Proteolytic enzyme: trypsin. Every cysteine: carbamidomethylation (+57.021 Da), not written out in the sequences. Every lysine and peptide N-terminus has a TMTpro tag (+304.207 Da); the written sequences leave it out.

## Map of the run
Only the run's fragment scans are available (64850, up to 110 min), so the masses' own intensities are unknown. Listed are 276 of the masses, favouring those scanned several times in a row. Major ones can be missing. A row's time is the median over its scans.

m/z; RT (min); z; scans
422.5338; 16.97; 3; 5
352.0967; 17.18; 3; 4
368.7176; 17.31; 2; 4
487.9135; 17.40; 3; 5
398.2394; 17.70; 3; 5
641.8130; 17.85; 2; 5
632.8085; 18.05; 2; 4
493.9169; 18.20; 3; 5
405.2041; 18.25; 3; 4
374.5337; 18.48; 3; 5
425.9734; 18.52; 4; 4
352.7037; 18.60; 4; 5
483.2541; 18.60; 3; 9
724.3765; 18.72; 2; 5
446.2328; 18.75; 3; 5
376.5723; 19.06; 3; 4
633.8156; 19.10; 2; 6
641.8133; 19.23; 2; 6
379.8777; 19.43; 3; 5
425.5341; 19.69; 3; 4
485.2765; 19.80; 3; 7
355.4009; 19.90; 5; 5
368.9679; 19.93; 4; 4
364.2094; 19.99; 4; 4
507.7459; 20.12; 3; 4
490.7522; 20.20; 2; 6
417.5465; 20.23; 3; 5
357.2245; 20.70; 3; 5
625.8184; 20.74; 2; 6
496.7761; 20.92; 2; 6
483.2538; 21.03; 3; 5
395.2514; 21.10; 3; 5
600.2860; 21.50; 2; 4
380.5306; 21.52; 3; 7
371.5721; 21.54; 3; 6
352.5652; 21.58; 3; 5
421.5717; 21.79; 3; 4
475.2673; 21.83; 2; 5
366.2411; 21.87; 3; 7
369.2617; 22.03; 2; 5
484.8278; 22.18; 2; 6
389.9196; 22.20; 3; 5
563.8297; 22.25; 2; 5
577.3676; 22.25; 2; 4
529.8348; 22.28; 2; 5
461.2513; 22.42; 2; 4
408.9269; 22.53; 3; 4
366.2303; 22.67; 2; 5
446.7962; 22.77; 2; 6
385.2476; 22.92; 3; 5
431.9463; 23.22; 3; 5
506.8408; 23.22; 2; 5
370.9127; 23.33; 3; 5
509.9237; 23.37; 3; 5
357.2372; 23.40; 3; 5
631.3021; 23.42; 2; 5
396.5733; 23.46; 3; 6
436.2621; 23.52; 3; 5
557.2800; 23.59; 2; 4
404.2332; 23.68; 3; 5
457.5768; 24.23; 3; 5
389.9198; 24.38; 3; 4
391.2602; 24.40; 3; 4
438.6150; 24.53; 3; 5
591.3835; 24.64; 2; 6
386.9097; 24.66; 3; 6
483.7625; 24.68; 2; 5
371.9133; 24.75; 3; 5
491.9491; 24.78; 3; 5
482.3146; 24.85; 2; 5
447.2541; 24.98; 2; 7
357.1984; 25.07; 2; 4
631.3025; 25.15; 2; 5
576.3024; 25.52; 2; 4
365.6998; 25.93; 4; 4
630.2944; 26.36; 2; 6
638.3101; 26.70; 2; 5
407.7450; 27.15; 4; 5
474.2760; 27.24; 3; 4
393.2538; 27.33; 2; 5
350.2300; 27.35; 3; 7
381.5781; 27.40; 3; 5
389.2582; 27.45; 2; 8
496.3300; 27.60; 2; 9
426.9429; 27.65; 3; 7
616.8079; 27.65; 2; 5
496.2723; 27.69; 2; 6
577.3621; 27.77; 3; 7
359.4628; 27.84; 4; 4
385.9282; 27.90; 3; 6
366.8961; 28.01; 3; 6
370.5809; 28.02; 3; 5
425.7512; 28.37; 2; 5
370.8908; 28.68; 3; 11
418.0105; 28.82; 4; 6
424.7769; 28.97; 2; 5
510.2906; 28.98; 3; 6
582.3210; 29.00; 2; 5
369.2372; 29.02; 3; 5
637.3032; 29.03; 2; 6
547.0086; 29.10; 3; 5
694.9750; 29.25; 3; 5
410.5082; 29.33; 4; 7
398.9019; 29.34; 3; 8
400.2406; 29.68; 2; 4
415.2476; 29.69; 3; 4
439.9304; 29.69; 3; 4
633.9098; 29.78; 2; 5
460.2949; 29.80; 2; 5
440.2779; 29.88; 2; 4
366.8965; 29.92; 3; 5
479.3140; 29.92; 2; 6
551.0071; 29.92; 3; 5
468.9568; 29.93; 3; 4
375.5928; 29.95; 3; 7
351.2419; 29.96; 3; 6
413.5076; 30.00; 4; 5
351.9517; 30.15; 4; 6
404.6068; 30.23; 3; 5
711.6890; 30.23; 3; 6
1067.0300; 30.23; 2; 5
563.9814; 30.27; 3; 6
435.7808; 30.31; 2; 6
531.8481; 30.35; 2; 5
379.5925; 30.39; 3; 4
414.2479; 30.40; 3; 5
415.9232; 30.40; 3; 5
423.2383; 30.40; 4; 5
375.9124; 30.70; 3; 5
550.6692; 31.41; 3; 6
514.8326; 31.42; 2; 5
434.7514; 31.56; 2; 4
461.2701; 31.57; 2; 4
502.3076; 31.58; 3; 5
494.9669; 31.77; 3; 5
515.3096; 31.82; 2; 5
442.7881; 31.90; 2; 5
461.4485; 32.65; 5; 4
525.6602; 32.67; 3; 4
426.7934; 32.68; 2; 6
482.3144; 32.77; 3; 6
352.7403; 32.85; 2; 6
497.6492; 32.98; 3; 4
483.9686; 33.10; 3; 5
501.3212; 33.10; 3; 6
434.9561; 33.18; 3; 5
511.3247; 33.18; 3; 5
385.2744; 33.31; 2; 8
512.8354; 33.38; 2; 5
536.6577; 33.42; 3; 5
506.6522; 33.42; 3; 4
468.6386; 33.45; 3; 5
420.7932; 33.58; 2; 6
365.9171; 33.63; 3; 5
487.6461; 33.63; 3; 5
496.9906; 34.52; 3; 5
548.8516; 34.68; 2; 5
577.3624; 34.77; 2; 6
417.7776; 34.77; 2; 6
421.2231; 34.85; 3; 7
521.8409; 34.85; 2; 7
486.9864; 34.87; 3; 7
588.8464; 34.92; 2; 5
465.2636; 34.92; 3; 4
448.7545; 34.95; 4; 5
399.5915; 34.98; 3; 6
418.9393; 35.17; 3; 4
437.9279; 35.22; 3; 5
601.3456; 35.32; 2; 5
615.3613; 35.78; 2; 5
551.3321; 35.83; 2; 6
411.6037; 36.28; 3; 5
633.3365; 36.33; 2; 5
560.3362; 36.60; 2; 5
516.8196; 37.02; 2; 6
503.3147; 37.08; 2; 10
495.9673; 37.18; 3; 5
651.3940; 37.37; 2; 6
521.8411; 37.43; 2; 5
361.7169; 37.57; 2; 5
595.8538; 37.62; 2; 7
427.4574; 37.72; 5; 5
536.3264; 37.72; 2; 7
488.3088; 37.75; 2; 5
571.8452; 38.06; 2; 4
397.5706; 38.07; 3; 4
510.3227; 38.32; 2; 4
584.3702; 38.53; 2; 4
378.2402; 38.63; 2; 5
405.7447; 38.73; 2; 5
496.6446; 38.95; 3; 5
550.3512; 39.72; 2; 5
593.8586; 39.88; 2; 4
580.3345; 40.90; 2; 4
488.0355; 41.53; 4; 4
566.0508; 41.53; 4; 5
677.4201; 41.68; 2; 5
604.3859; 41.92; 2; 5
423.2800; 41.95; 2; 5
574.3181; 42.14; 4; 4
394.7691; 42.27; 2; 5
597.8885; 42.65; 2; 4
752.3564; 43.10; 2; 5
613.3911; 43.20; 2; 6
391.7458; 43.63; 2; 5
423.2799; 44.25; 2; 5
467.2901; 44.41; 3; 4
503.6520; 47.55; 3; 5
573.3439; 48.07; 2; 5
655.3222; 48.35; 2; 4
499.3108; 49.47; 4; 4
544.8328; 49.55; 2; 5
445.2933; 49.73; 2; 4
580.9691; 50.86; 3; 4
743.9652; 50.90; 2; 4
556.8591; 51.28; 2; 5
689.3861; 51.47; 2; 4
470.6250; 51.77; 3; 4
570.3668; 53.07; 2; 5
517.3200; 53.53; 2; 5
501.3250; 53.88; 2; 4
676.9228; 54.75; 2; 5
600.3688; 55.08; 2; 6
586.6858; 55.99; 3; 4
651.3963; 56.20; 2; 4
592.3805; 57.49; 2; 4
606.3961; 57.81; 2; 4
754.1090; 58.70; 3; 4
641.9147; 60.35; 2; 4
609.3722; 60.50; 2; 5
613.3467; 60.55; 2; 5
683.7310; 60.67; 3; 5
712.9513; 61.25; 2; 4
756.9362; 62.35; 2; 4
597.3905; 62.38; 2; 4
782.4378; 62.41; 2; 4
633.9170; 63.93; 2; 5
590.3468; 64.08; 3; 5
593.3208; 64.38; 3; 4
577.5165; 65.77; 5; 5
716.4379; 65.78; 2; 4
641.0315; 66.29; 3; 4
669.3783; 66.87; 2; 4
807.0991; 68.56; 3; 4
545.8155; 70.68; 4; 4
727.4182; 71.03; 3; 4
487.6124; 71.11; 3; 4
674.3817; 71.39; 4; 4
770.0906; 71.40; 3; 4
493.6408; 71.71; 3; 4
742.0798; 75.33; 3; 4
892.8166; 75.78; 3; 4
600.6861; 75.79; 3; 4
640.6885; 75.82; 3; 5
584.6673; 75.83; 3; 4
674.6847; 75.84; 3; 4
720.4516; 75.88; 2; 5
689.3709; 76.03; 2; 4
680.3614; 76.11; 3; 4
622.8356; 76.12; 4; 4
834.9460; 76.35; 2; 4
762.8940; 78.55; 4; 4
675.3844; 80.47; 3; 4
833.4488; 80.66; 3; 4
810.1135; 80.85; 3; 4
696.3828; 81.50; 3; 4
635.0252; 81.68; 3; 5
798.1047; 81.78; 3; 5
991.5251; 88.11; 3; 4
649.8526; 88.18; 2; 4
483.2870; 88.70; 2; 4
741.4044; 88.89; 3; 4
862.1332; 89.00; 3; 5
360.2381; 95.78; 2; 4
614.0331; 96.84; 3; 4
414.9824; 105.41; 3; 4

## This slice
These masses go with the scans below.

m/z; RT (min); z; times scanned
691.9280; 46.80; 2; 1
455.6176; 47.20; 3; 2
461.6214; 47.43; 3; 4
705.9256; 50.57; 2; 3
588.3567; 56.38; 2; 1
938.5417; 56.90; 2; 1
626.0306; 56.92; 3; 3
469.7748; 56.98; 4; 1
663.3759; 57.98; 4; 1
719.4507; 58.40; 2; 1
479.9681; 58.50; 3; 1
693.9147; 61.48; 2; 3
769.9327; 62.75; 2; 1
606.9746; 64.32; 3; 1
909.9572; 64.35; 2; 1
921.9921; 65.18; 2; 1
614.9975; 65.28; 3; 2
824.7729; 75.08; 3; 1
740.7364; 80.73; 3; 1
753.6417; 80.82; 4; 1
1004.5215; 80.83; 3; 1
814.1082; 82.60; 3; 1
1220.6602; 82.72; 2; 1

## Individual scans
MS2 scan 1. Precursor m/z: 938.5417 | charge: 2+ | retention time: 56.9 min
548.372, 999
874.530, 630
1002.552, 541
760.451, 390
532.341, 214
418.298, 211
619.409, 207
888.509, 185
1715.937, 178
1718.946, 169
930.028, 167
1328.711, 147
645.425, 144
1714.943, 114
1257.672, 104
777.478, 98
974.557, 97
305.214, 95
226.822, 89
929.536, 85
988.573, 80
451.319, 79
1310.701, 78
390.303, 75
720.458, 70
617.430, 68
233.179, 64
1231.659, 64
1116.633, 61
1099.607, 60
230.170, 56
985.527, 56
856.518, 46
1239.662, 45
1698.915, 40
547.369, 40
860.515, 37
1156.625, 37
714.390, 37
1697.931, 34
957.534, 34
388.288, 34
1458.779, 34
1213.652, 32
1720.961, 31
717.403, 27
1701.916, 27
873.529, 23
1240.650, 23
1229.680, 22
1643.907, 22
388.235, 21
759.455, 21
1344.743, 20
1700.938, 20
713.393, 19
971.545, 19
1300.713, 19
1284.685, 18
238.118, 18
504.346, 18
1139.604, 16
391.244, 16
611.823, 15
Peak identities:
* 305.214 = cleaved tag
* 390.303 = a1
* 418.298 = b1
* 451.319 = y1
* 504.346 = a2
* 532.341 = b2
* 548.372 = y2
* 617.430 = a3
* 619.409 = y3
* 645.425 = b3
* 720.458 = y4
* 760.451 = b4
* 777.478 = y5
* 856.518 = y6-18
* 860.515 = a5
* 874.530 = y6
* 888.509 = b5
* 929.536 = prec-18^2
* 930.028 = prec-17^2
* 971.545 = y7-17
* 974.557 = a6
* 985.527 = b6-17
* 988.573 = y7
* 1002.552 = b6
* 1099.607 = b7
* 1116.633 = y8
* 1139.604 = b8-17
* 1156.625 = b8
* 1213.652 = y9-18
* 1229.680 = a9
* 1231.659 = y9
* 1239.662 = b9-18
* 1240.650 = b9-17
* 1257.672 = b9
* 1300.713 = a10
* 1310.701 = b10-18
* 1328.711 = b10
* 1344.743 = y10
* 1458.779 = y11
Assignment: LNIDQNPGTAPK
Estimated probability: 0.99

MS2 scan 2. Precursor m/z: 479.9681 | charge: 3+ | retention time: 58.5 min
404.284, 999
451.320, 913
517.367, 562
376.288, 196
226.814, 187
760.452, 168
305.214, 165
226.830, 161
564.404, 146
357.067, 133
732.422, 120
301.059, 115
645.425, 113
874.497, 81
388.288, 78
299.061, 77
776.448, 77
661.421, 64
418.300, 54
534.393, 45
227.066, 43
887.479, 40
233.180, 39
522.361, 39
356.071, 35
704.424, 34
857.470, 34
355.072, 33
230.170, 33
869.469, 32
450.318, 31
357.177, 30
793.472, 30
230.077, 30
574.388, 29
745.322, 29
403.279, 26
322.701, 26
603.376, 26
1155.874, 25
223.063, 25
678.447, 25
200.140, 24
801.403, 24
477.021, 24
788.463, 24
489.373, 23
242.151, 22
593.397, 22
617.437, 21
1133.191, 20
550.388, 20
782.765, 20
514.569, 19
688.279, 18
Peak identities:
* 230.077 = internal DN
* 242.151 = internal IQ
* 305.214 = cleaved tag
* 357.177 = internal IQD
* 376.288 = a1
* 404.284 = b1
* 451.320 = y1
* 489.373 = a2
* 517.367 = b2
* 564.404 = y2
* 617.437 = a3
* 645.425 = b3
* 661.421 = y3-17
* 678.447 = y3
* 760.452 = b4
* 776.448 = y4-17
* 793.472 = y4
* 857.470 = b5-17
* 874.497 = b5
Assignment: VIQDNLK
Estimated probability: 0.99

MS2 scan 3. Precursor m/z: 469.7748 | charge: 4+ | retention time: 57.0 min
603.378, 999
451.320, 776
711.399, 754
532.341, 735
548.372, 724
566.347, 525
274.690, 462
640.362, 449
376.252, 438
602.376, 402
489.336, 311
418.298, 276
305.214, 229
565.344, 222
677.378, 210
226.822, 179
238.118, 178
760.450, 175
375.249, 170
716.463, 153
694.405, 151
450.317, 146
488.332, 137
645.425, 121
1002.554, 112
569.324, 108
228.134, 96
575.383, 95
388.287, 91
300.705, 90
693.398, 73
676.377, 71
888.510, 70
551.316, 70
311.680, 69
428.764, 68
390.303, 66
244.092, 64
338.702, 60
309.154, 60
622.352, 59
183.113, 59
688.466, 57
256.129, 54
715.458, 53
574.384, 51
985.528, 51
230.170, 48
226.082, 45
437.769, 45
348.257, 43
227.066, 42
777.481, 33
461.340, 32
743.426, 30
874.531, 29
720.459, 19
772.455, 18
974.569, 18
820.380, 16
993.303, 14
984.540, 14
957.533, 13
Same neutral mass as scan 1, at another charge and at about the same time. The peaks in common include scan 1's b4, b5, b6, y1, y2, y4, y5 and y6.
Peak identities:
* 238.118 = internal PGT-18
* 256.129 = internal PGT
* 274.690 = y2^2
* 305.214 = cleaved tag
* 390.303 = a1
* 418.298 = b1
* 428.764 = y6-18^2
* 437.769 = y6^2
* 451.320 = y1
* 532.341 = b2
* 548.372 = y2
* 645.425 = b3
* 720.459 = y4
* 743.426 = b4-17
* 760.450 = b4
* 777.481 = y5
* 874.531 = y6
* 888.510 = b5
* 984.540 = b6-18
* 985.528 = b6-17
* 1002.554 = b6
Assignment: LNIDQNPGTAPK
Estimated probability: 0.99

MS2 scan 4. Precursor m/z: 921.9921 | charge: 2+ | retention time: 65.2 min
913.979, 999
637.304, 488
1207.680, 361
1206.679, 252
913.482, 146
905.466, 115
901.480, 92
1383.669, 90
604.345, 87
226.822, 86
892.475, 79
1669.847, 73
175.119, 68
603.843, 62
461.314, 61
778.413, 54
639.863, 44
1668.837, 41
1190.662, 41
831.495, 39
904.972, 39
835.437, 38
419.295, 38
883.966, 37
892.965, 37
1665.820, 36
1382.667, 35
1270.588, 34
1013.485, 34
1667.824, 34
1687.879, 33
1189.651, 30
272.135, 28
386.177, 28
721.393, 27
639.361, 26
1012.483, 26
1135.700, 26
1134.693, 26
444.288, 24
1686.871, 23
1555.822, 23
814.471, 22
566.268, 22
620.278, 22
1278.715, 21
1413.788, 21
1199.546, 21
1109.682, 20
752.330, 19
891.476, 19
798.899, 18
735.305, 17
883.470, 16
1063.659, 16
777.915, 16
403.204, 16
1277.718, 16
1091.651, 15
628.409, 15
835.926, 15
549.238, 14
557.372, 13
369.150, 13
Peak identities:
* 175.119 = y1
* 272.135 = y2-17
* 386.177 = y3-17
* 403.204 = y3
* 461.314 = b1
* 549.238 = y4-17
* 557.372 = b2-17
* 566.268 = y4
* 603.843 = b8^2
* 604.345 = b8^2 M+1
* 620.278 = y5-17
* 628.409 = b3-17
* 637.304 = y5
* 639.361 = b9^2
* 735.305 = y6-17
* 752.330 = y6
* 777.915 = b11^2
* 814.471 = b5-17
* 831.495 = b5
* 913.482 = prec-17^2
* 1012.483 = y8
* 1063.659 = a7
* 1091.651 = b7
* 1189.651 = b8-17
* 1190.662 = b8-17 M+1
* 1206.679 = b8
* 1207.680 = b8 M+1
* 1277.718 = b9
* 1278.715 = b9 M+1
* 1382.667 = y12
Assignment: RLAGEFLDAYNNR
Estimated probability: 0.99

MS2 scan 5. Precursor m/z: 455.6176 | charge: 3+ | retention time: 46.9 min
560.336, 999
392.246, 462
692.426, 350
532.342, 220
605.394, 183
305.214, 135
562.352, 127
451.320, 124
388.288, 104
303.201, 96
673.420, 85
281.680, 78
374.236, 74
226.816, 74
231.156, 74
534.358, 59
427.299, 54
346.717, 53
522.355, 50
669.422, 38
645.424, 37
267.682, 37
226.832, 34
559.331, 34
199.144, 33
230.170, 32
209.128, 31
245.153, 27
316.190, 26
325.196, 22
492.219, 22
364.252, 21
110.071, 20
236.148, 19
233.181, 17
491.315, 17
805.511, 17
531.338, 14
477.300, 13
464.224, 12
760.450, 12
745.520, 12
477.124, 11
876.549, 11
Peak identities:
* 267.682 = y2^2
* 303.201 = y3^2
* 305.214 = cleaved tag
* 346.717 = y4^2
* 364.252 = a1
* 392.246 = b1
* 451.320 = y1
* 532.342 = a3
* 534.358 = y2
* 560.336 = b3
* 605.394 = y3
* 645.424 = a4
* 673.420 = b4
* 692.426 = y4
* 760.450 = b5
* 805.511 = y5
* 876.549 = y6
Assignment: SPAISAT[Dehydrated]K
Estimated probability: 0.90

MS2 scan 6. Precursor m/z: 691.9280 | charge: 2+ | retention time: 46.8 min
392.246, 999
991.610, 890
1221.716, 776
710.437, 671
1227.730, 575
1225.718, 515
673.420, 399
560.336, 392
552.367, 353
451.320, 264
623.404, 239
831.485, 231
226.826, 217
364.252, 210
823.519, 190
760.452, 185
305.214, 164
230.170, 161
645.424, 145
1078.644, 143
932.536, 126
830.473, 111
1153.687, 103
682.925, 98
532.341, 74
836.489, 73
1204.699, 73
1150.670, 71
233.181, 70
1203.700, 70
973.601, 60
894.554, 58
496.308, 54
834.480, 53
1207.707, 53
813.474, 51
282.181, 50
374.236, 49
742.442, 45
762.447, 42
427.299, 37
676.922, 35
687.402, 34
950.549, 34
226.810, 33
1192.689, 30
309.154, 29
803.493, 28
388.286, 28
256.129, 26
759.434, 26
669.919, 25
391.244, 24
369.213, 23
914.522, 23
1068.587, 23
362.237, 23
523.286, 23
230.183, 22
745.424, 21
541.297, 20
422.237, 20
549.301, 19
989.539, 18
Against scan 5, the neutral mass is about 18.01 Da heavier. The peaks in common include scan 5's b1, b3, b4, b5 and y1. Shifted by that mass: scan 5's y2 to 552.367, y3 to 623.404, y4 to 710.437, y5 to 823.519, y6 to 894.554.
Peak identities:
* 282.181 = internal PAI
* 305.214 = cleaved tag
* 364.252 = a1
* 369.213 = internal PAIS
* 392.246 = b1
* 451.320 = y1
* 496.308 = y7^2
* 532.341 = a3
* 541.297 = internal PAISAT
* 552.367 = y2
* 560.336 = b3
* 623.404 = y3
* 645.424 = a4
* 673.420 = b4
* 682.925 = prec-18^2
* 710.437 = y4
* 742.442 = b5-18
* 760.452 = b5
* 803.493 = a6
* 813.474 = b6-18
* 823.519 = y5
* 831.485 = b6
* 894.554 = y6
* 914.522 = b7-18
* 932.536 = b7
* 973.601 = y7-18
* 991.610 = y7
Assignment: SPAISATK
Estimated probability: 0.99

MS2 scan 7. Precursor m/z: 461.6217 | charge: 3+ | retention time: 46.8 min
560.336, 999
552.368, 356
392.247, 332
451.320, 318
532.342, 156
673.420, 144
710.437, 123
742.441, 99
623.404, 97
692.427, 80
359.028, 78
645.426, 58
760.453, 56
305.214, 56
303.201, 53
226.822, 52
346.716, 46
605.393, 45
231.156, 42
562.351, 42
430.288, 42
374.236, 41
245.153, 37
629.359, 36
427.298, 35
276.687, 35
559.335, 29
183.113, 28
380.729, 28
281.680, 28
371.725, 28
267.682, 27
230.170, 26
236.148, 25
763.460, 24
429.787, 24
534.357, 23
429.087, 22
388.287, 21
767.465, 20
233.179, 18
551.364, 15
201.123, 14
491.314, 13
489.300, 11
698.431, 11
Same neutral mass as scan 6, in a different charge state and at about the same time. Recurring here: scan 6's b1, b3, b4, b5, y1, y2, y3 and y4.
Peak identities:
* 183.113 = internal IS-18
* 201.123 = internal IS
* 267.682 = y2-18^2
* 276.687 = y2^2
* 303.201 = y3-18^2
* 305.214 = cleaved tag
* 346.716 = y4-18^2
* 392.247 = b1
* 451.320 = y1
* 489.300 = b2
* 532.342 = a3
* 534.357 = y2-18
* 552.368 = y2
* 560.336 = b3
* 605.393 = y3-18
* 623.404 = y3
* 645.426 = a4
* 673.420 = b4
* 692.427 = y4-18
* 710.437 = y4
* 742.441 = b5-18
* 760.453 = b5
Assignment: SPAISATK
Estimated probability: 0.99

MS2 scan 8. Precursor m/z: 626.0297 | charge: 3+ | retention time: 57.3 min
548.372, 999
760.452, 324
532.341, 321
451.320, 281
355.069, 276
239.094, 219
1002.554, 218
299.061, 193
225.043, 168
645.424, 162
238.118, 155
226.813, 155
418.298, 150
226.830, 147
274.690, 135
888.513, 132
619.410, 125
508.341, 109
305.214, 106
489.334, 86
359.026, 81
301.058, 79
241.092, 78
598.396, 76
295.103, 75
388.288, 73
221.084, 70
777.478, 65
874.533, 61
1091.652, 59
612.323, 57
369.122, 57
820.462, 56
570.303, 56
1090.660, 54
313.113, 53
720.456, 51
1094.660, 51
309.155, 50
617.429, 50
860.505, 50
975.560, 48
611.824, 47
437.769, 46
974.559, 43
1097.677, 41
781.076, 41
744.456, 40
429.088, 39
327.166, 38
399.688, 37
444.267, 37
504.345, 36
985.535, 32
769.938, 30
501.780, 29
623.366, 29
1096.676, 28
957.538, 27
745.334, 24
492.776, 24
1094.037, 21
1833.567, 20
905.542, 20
Same neutral mass as scan 1, at another charge and at about the same time. The peaks in common include scan 1's b5, b6, y1, y2, y3, y4, y5 and y6.
Peak identities:
* 274.690 = y2^2
* 305.214 = cleaved tag
* 327.166 = internal PGTA
* 418.298 = b1
* 437.769 = y6^2
* 451.320 = y1
* 504.345 = a2
* 532.341 = b2
* 548.372 = y2
* 617.429 = a3
* 619.410 = y3
* 645.424 = b3
* 720.456 = y4
* 760.452 = b4
* 777.478 = y5
* 874.533 = y6
* 888.513 = b5
* 974.559 = a6
* 975.560 = a6 M+1
* 985.535 = b6-17
* 1002.554 = b6
Assignment: LNIDQNPGTAPK
Estimated probability: 0.99

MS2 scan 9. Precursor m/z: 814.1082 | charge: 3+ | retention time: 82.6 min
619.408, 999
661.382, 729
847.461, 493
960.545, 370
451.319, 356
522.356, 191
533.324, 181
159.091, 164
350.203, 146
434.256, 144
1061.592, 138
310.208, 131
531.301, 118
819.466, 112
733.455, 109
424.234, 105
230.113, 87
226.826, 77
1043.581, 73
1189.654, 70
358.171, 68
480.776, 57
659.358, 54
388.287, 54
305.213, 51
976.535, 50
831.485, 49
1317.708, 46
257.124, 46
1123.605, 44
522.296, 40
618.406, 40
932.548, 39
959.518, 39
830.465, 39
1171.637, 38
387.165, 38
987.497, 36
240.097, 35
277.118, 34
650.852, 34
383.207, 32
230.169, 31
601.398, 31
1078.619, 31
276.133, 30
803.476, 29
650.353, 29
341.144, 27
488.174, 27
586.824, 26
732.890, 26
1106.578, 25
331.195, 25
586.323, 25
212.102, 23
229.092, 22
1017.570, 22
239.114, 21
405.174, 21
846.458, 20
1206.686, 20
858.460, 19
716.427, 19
Peak identities:
* 159.091 = W immonium
* 212.102 = internal NP
* 229.092 = internal NN
* 230.113 = internal TQ
* 257.124 = internal QQ
* 276.133 = internal QF
* 277.118 = internal FE
* 305.213 = cleaved tag
* 310.208 = y3^2
* 358.171 = internal TQQ
* 387.165 = internal QFE-18
* 405.174 = internal QFE
* 434.256 = b1
* 451.319 = y1
* 522.356 = y2
* 533.324 = b2
* 601.398 = y3-18
* 619.408 = y3
* 661.382 = b3
* 716.427 = y4-17
* 733.455 = y4
* 819.466 = a4
* 830.465 = y5-17
* 847.461 = b4
* 932.548 = a5
* 959.518 = y6-17
* 960.545 = b5
* 976.535 = y6
* 1043.581 = b6-18
* 1061.592 = b6
* 1106.578 = y7-17
* 1123.605 = y7
* 1171.637 = b7-18
* 1189.654 = b7
* 1317.708 = b8
Assignment: EVQWLTQQFENNPAK
Estimated probability: 0.99

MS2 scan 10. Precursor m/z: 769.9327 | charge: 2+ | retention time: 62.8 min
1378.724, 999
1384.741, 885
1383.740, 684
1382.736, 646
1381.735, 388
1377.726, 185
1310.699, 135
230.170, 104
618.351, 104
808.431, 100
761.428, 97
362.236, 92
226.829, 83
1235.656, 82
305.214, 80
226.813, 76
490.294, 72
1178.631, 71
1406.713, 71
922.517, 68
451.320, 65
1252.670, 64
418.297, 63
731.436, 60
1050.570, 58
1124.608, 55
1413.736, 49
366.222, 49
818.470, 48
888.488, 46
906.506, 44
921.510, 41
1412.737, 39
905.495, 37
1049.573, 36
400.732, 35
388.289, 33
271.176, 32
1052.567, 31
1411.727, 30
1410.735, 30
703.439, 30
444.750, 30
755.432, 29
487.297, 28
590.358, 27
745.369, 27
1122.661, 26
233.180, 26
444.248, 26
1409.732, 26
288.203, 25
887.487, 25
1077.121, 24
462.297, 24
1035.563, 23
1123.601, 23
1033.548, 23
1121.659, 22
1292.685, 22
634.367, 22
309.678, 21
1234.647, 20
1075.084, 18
Peak identities:
* 271.176 = y2-17
* 288.203 = y2
* 305.214 = cleaved tag
* 362.236 = b1
* 462.297 = a2
* 487.297 = y4
* 490.294 = b2
* 590.358 = a3
* 618.351 = b3
* 634.367 = y5
* 703.439 = a4
* 731.436 = b4
* 761.428 = prec-17^2
* 808.431 = y7
* 818.470 = b5
* 887.487 = b6-18
* 905.495 = b6
* 921.510 = y8
* 1049.573 = y9
* 1052.567 = b7
* 1123.601 = b8
* 1234.647 = b9-17
Assignment: GQQLSSFAQLR
Estimated probability: 0.99

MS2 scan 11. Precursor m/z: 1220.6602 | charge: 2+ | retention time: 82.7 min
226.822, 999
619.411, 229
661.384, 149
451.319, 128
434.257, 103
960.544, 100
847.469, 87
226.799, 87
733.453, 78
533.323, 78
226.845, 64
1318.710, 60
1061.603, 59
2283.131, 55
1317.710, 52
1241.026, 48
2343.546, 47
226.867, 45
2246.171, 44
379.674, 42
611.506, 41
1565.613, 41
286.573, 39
The same neutral mass as scan 9, in a different charge state and at about the same time. Recurring here: that scan's b3, b4, b5, b6, b8, y1, y3 and y4.
Peak identities:
* 434.257 = b1
* 451.319 = y1
* 533.323 = b2
* 619.411 = y3
* 661.384 = b3
* 733.453 = y4
* 847.469 = b4
* 960.544 = b5
* 1061.603 = b6
* 1317.710 = b8
* 1318.710 = b8 M+1
Assignment: EVQWLTQQFENNPAK
Estimated probability: 0.99

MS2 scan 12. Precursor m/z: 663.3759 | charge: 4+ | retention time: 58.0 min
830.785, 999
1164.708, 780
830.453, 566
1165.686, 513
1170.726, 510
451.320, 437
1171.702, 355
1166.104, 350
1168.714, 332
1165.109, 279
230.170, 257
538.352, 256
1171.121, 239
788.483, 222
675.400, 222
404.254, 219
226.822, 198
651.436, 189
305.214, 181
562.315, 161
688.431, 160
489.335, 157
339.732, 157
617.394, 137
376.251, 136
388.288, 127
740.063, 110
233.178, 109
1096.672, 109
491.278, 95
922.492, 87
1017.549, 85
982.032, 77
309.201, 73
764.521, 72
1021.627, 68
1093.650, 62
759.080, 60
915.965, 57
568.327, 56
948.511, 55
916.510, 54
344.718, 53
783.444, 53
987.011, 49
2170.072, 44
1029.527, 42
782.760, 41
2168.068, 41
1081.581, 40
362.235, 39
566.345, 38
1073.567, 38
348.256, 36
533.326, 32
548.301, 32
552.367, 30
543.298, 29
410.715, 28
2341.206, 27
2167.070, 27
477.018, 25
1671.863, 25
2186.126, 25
Peak identities:
* 226.822 = y3^3
* 305.214 = cleaved tag
* 339.732 = y3^2
* 348.256 = a1
* 376.251 = b1
* 404.254 = y4^2
* 451.320 = y1
* 489.335 = b2
* 543.298 = y6^2
* 568.327 = y9^3
* 617.394 = b3
* 688.431 = b4
* 759.080 = y14^3
* 783.444 = b9^2
* 916.510 = y10^2
* 922.492 = b11^2
* 948.511 = b6
* 982.032 = y11^2
* 987.011 = b12^2
* 1017.549 = y12^2
* 1081.581 = y13^2
Assignment: ALQAMEANKYDEARK
Estimated probability: 0.99
Probably mixed in: GEALLSK (2+, m/z 663.42): b2 491.278, y2 538.352, b3 562.315, y3 651.436, b4 675.400, y4 764.521, b5 788.483

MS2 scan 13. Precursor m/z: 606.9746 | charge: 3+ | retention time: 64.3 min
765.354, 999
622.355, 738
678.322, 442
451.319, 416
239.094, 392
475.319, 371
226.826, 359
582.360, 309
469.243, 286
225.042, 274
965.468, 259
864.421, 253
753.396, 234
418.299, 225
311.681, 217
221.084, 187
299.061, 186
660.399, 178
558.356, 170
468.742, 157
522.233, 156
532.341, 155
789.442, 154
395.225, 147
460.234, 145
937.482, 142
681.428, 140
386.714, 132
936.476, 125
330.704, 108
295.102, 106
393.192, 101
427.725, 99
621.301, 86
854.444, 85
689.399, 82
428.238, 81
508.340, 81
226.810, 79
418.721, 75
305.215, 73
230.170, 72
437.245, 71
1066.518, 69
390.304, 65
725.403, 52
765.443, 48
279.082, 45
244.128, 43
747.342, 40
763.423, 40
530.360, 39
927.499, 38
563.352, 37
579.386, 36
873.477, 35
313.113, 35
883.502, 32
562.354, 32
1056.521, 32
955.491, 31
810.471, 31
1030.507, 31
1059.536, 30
Peak identities:
* 244.128 = internal VSG
* 279.082 = internal M[Oxidation]M
* 305.215 = cleaved tag
* 390.304 = a1
* 393.192 = y3
* 418.299 = b1
* 475.319 = b2
* 522.233 = y4
* 558.356 = b3-64
* 621.301 = y5
* 622.355 = b3
* 678.322 = y6
* 689.399 = b4-64
* 725.403 = a4
* 747.342 = y7-18
* 753.396 = b4
* 765.354 = y7
* 854.444 = b5
* 864.421 = y8
* 927.499 = a6
* 937.482 = b6-18
* 955.491 = b6
* 965.468 = y9
* 1066.518 = y10
Assignment: LGM[Oxidation]MTTVSGVEMSR
Estimated probability: 0.99

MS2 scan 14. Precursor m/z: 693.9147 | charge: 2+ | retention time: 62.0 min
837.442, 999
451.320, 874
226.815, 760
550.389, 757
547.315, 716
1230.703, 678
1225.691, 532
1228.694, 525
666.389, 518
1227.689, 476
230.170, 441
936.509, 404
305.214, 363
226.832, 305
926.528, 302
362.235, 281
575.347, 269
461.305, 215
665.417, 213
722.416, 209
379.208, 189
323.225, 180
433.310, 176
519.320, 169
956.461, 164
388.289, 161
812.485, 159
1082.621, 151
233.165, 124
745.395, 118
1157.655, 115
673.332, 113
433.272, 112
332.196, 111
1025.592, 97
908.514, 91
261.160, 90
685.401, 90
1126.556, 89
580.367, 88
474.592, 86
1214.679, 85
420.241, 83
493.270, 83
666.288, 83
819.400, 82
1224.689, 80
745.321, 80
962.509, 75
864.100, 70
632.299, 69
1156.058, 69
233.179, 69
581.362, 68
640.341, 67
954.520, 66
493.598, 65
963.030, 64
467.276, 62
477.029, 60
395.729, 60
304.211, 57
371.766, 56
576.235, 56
Peak identities:
* 305.214 = cleaved tag
* 362.235 = b1
* 433.310 = a2
* 451.320 = y1
* 461.305 = b2
* 550.389 = y2
* 575.347 = b3
* 665.417 = y3
* 685.401 = prec-17^2
* 722.416 = b4
* 812.485 = y4
* 837.442 = b5
* 908.514 = y5-18
* 926.528 = y5
* 936.509 = b6
* 1025.592 = y6
Assignment: GVNFDVK
Estimated probability: 0.99

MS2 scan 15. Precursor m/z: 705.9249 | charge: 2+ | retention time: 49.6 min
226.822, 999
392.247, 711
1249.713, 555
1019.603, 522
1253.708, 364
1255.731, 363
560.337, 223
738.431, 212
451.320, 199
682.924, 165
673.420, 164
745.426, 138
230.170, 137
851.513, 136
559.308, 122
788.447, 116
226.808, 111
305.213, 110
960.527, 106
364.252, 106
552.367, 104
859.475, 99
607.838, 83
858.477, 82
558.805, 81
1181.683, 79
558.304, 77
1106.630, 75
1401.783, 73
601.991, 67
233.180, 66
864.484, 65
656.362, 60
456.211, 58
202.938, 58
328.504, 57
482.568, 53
Relative to scan 7, this peptide measures about 27.99 Da heavier. Shared peaks include scan 7's b1, b3, b4, y1 and y2. Shifted by that mass: that scan's b5 to 788.447, y4 to 738.431.
Peak identities:
* 305.213 = cleaved tag
* 364.252 = a1
* 392.247 = b1
* 451.320 = y1
* 552.367 = y2
* 560.337 = b3
* 673.420 = b4
* 738.431 = y4
* 788.447 = b5
* 851.513 = y5
* 859.475 = b6
* 960.527 = b7
* 1019.603 = y7
Assignment: SPAIS[Formyl]ATK
Estimated probability: 0.90

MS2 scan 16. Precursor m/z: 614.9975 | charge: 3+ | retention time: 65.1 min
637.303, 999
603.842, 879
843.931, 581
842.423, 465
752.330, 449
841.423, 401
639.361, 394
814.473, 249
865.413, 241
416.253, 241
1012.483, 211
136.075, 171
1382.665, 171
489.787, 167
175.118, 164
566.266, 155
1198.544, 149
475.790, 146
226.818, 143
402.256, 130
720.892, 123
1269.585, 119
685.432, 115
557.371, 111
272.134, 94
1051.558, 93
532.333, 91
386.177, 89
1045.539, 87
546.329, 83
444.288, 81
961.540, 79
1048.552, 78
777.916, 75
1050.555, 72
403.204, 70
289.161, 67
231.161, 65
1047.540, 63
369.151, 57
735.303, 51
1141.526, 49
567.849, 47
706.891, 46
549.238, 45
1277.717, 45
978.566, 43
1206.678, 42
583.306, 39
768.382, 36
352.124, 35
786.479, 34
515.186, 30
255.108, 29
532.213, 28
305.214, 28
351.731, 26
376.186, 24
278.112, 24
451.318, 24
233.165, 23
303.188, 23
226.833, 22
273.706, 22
Same neutral mass as scan 4, at another charge and at about the same time. The peaks in common include scan 4's b11^2, y1, y3, y4, y5, y6, y8 and y12.
Peak identities:
* 136.075 = Y immonium
* 175.118 = y1
* 231.161 = b1^2
* 272.134 = y2-17
* 278.112 = internal YN
* 289.161 = y2
* 305.214 = cleaved tag
* 351.731 = b4^2
* 376.186 = internal FLD
* 386.177 = y3-17
* 403.204 = y3
* 416.253 = b5^2
* 489.787 = b6^2
* 546.329 = b7^2
* 549.238 = y4-17
* 557.371 = b2-17
* 566.266 = y4
* 603.842 = b8^2
* 637.303 = y5
* 639.361 = b9^2
* 685.432 = b4-17
* 720.892 = b10^2
* 735.303 = y6-17
* 752.330 = y6
* 777.916 = b11^2
* 814.473 = b5-17
* 865.413 = y7
* 961.540 = b6-17
* 978.566 = b6
* 1012.483 = y8
* 1141.526 = y9
* 1198.544 = y10
* 1206.678 = b8
* 1269.585 = y11
* 1277.717 = b9
* 1382.665 = y12
Assignment: RLAGEFLDAYNNR
Estimated probability: 0.99

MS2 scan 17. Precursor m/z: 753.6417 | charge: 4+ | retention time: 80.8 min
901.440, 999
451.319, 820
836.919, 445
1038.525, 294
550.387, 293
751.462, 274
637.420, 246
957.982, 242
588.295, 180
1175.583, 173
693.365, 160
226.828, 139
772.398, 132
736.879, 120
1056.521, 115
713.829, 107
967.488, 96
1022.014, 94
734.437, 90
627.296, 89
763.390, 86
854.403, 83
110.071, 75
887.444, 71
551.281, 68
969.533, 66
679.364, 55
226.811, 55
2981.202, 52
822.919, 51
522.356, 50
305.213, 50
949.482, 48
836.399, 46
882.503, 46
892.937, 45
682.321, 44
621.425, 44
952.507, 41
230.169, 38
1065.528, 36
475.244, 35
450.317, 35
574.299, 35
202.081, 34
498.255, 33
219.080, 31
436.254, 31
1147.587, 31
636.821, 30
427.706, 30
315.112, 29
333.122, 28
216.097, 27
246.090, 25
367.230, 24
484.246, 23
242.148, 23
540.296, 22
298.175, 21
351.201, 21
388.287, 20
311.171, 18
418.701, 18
Peak identities:
* 110.071 = H immonium
* 202.081 = internal NS
* 216.097 = internal QS
* 219.080 = internal SM
* 242.148 = internal LQ
* 246.090 = internal MN
* 298.175 = internal PIS
* 305.213 = cleaved tag
* 315.112 = internal SMN-18
* 333.122 = internal SMN
* 367.230 = y4-18^2
* 436.254 = b1
* 451.319 = y1
* 498.255 = internal PISAE
* 540.296 = y7-18^2
* 550.387 = y2
* 551.281 = b2
* 588.295 = b8^2
* 627.296 = internal PISAEE
* 636.821 = b9^2
* 637.420 = y3
* 682.321 = b3
* 693.365 = b10^2
* 734.437 = y4-17
* 736.879 = b11^2
* 751.462 = y4
* 763.390 = b12-18^2
* 772.398 = b12^2
* 836.399 = b5-18
* 836.919 = b13^2
* 854.403 = b5
* 882.503 = y5
* 901.440 = b14^2
* 949.482 = b6-18
* 952.507 = y6-17
* 957.982 = b15^2
* 967.488 = b6
* 969.533 = y6
* 1022.014 = b16^2
* 1038.525 = b7
* 1056.521 = b17-18^2
* 1065.528 = b17^2
* 1147.587 = a8
* 1175.583 = b8
Assignment: MDMATLAHPISAEELQSMNSVK
Estimated probability: 0.99

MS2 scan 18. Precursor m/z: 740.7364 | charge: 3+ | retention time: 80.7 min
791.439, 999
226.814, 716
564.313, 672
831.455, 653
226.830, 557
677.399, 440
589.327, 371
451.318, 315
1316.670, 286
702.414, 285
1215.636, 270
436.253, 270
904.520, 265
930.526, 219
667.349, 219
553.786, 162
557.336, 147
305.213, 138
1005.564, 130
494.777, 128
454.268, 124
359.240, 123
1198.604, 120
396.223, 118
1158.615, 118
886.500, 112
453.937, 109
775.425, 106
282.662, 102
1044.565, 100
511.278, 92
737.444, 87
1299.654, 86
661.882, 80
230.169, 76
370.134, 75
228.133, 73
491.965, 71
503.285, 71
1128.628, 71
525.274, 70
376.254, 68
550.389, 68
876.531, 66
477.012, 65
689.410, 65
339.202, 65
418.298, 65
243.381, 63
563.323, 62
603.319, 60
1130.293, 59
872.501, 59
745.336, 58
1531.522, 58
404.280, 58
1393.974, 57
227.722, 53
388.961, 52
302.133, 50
Peak identities:
* 228.133 = internal LN
* 302.133 = internal TEA
* 305.213 = cleaved tag
* 359.240 = y3
* 436.253 = b1
* 564.313 = b2
* 589.327 = y5
* 677.399 = b3
* 702.414 = y6
* 791.439 = b4
* 831.455 = y7
* 876.531 = a5
* 886.500 = b5-18
* 904.520 = b5
* 930.526 = y8
* 1005.564 = b6
* 1044.565 = y9
* 1158.615 = y10
* 1198.604 = y11-17
* 1215.636 = y11
* 1299.654 = y12-17
* 1316.670 = y12
Assignment: MQLNITGNNVEITEALR
Estimated probability: 0.99

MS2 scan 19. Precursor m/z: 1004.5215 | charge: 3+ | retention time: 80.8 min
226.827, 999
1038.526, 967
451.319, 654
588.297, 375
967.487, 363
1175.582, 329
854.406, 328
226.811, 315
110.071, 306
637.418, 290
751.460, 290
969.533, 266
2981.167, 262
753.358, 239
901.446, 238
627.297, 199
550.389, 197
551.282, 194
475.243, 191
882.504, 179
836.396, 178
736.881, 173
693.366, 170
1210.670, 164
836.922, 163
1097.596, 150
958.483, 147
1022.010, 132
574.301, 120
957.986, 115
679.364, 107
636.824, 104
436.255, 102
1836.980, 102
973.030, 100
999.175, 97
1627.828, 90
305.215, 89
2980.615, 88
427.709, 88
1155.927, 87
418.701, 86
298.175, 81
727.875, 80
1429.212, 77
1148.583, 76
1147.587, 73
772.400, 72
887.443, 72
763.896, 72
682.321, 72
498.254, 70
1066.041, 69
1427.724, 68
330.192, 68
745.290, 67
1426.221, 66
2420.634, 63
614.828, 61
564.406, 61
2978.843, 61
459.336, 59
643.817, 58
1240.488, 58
Same neutral mass as scan 17, at another charge and at about the same time. Recurring here: scan 17's b15^2, b16^2, y1, y2, y3, y4, y5 and y6.
Peak identities:
* 110.071 = H immonium
* 298.175 = internal PIS
* 305.215 = cleaved tag
* 436.255 = b1
* 451.319 = y1
* 498.254 = internal PISAE
* 550.389 = y2
* 551.282 = b2
* 588.297 = b8^2
* 627.297 = internal PISAEE
* 636.824 = b9^2
* 637.418 = y3
* 682.321 = b3
* 693.366 = b10^2
* 727.875 = b11-18^2
* 736.881 = b11^2
* 751.460 = y4
* 753.358 = b4
* 772.400 = b12^2
* 836.396 = b5-18
* 836.922 = b13^2
* 854.406 = b5
* 882.504 = y5
* 901.446 = b14^2
* 957.986 = b15^2
* 958.483 = b15^2 M+1
* 967.487 = b6
* 969.533 = y6
* 1022.010 = b16^2
* 1038.526 = b7
* 1097.596 = y7
* 1147.587 = a8
* 1148.583 = a8 M+1
* 1175.582 = b8
* 1210.670 = y8
* 1836.980 = y14
Assignment: MDMATLAHPISAEELQSMNSVK
Estimated probability: 0.99

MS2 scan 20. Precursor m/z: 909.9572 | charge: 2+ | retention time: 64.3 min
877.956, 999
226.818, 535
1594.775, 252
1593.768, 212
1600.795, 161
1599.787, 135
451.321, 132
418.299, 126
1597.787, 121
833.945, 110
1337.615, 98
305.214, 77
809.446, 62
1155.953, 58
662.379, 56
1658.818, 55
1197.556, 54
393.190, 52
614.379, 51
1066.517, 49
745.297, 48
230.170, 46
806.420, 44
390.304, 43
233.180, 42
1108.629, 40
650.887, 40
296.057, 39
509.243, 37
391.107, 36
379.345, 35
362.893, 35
The same neutral mass as scan 13, at another charge and at about the same time. Shared peaks include scan 13's b1, y3 and y10.
Peak identities:
* 305.214 = cleaved tag
* 390.304 = a1
* 393.190 = y3
* 418.299 = b1
* 877.956 = prec-64^2
* 1066.517 = y10
* 1197.556 = y11
* 1337.615 = y13-64
Assignment: LGM[Oxidation]MTTVSGVEMSR
Estimated probability: 0.85

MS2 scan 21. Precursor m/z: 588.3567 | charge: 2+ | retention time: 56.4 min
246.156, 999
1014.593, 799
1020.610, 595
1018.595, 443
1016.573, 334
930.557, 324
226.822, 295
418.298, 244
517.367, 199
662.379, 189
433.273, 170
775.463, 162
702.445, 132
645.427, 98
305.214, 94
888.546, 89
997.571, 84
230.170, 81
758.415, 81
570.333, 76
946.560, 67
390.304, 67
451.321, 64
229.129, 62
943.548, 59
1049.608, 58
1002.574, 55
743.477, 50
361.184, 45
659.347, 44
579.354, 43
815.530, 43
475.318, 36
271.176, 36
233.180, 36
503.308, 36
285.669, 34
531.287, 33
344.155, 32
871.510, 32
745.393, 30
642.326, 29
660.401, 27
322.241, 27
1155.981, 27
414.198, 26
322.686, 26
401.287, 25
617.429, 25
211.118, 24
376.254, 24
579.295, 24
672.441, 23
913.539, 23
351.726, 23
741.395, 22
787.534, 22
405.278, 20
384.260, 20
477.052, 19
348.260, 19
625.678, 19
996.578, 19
Peak identities:
* 229.129 = y2-17
* 246.156 = y2
* 305.214 = cleaved tag
* 344.155 = y3-17
* 361.184 = y3
* 390.304 = a1
* 414.198 = internal QGLD
* 418.298 = b1
* 517.367 = b2
* 531.287 = y5
* 579.354 = prec-18^2
* 617.429 = a3
* 642.326 = y6-17
* 645.427 = b3
* 659.347 = y6
* 702.445 = b4
* 741.395 = y7-17
* 758.415 = y7
* 787.534 = a5
* 815.530 = b5
* 913.539 = b6-17
* 930.557 = b6
Assignment: LVQGLDAR
Estimated probability: 0.99
Probably mixed in: QASAILIR (2+, m/z 588.38): y3 401.287, b4 662.379, y6 672.441, y7 743.477, b5 775.463, b6 888.546

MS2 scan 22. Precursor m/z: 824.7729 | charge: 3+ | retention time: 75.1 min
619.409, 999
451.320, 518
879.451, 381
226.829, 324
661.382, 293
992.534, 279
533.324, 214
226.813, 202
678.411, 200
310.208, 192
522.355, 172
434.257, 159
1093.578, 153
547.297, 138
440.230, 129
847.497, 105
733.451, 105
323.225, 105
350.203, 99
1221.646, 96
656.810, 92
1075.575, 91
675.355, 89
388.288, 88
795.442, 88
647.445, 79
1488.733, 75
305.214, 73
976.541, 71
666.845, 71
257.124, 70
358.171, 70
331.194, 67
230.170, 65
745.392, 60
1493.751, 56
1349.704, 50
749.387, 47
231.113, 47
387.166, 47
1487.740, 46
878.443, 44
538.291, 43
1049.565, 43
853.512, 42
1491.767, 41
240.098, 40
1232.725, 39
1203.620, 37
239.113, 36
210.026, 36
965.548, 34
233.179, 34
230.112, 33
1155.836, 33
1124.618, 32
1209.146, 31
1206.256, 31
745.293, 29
Compared with scan 11, this peptide measures about 31.99 Da heavier. Recurring here: scan 11's b1, b2, b3, y1, y3 and y4. Moved by the same mass: scan 11's b4 to 879.451, b5 to 992.534, b6 to 1093.578, b8 to 1349.704.
Peak identities:
* 230.112 = internal TQ
* 257.124 = internal QQ
* 305.214 = cleaved tag
* 310.208 = y3^2
* 358.171 = internal TQQ
* 434.257 = b1
* 451.320 = y1
* 522.355 = y2
* 533.324 = b2
* 619.409 = y3
* 661.382 = b3
* 733.451 = y4
* 847.497 = y5
* 879.451 = b4
* 976.541 = y6
* 992.534 = b5
* 1075.575 = b6-18
* 1093.578 = b6
* 1203.620 = b7-18
* 1221.646 = b7
* 1349.704 = b8
Assignment: EVQW[Dioxidation]LTQQFENNPAK
Estimated probability: 0.90

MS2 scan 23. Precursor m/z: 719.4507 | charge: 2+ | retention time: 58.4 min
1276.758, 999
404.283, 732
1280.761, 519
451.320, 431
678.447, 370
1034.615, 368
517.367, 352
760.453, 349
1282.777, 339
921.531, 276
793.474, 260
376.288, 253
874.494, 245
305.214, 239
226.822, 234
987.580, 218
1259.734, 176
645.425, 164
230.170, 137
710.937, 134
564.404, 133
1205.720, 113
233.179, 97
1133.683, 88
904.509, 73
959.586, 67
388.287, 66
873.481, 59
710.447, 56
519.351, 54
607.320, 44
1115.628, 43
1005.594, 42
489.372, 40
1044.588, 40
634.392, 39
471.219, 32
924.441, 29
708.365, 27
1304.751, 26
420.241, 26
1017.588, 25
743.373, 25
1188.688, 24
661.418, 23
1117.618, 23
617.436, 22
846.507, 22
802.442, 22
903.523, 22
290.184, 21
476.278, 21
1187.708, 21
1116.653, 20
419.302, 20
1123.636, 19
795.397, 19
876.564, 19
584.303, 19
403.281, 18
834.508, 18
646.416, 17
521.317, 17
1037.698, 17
Same neutral mass as scan 2, in a different charge state and at about the same time. Shared peaks include that scan's b2, b3, b4, b5, y1, y2, y3 and y4.
Peak identities:
* 305.214 = cleaved tag
* 376.288 = a1
* 404.283 = b1
* 451.320 = y1
* 471.219 = internal IQDN
* 489.372 = a2
* 517.367 = b2
* 564.404 = y2
* 617.436 = a3
* 645.425 = b3
* 661.418 = y3-17
* 678.447 = y3
* 710.447 = prec-18^2
* 710.937 = prec-17^2
* 760.453 = b4
* 793.474 = y4
* 874.494 = b5
* 903.523 = y5-18
* 904.509 = y5-17
* 921.531 = y5
* 959.586 = a6
* 987.580 = b6
* 1017.588 = y6-17
* 1034.615 = y6
Assignment: VIQDNLK
Estimated probability: 0.99

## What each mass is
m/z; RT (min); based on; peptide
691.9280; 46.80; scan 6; SPAISATK
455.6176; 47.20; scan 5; SPAISAT[Dehydrated]K
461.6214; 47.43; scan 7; SPAISATK
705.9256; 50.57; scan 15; SPAIS[Formyl]ATK
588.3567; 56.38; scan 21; LVQGLDAR
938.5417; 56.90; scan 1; LNIDQNPGTAPK
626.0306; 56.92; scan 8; LNIDQNPGTAPK
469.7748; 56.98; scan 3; LNIDQNPGTAPK
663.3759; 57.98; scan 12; ALQAMEANKYDEARK
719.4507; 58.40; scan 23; VIQDNLK
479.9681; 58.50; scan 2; VIQDNLK
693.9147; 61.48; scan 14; GVNFDVK
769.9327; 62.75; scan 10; GQQLSSFAQLR
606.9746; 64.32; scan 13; LGM[Oxidation]MTTVSGVEMSR
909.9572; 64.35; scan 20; LGM[Oxidation]MTTVSGVEMSR
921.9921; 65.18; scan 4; RLAGEFLDAYNNR
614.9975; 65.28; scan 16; RLAGEFLDAYNNR
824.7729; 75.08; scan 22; EVQW[Dioxidation]LTQQFENNPAK
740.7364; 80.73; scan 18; MQLNITGNNVEITEALR
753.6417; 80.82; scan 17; MDMATLAHPISAEELQSMNSVK
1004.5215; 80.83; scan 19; MDMATLAHPISAEELQSMNSVK
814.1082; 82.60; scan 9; EVQWLTQQFENNPAK
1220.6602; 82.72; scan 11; EVQWLTQQFENNPAK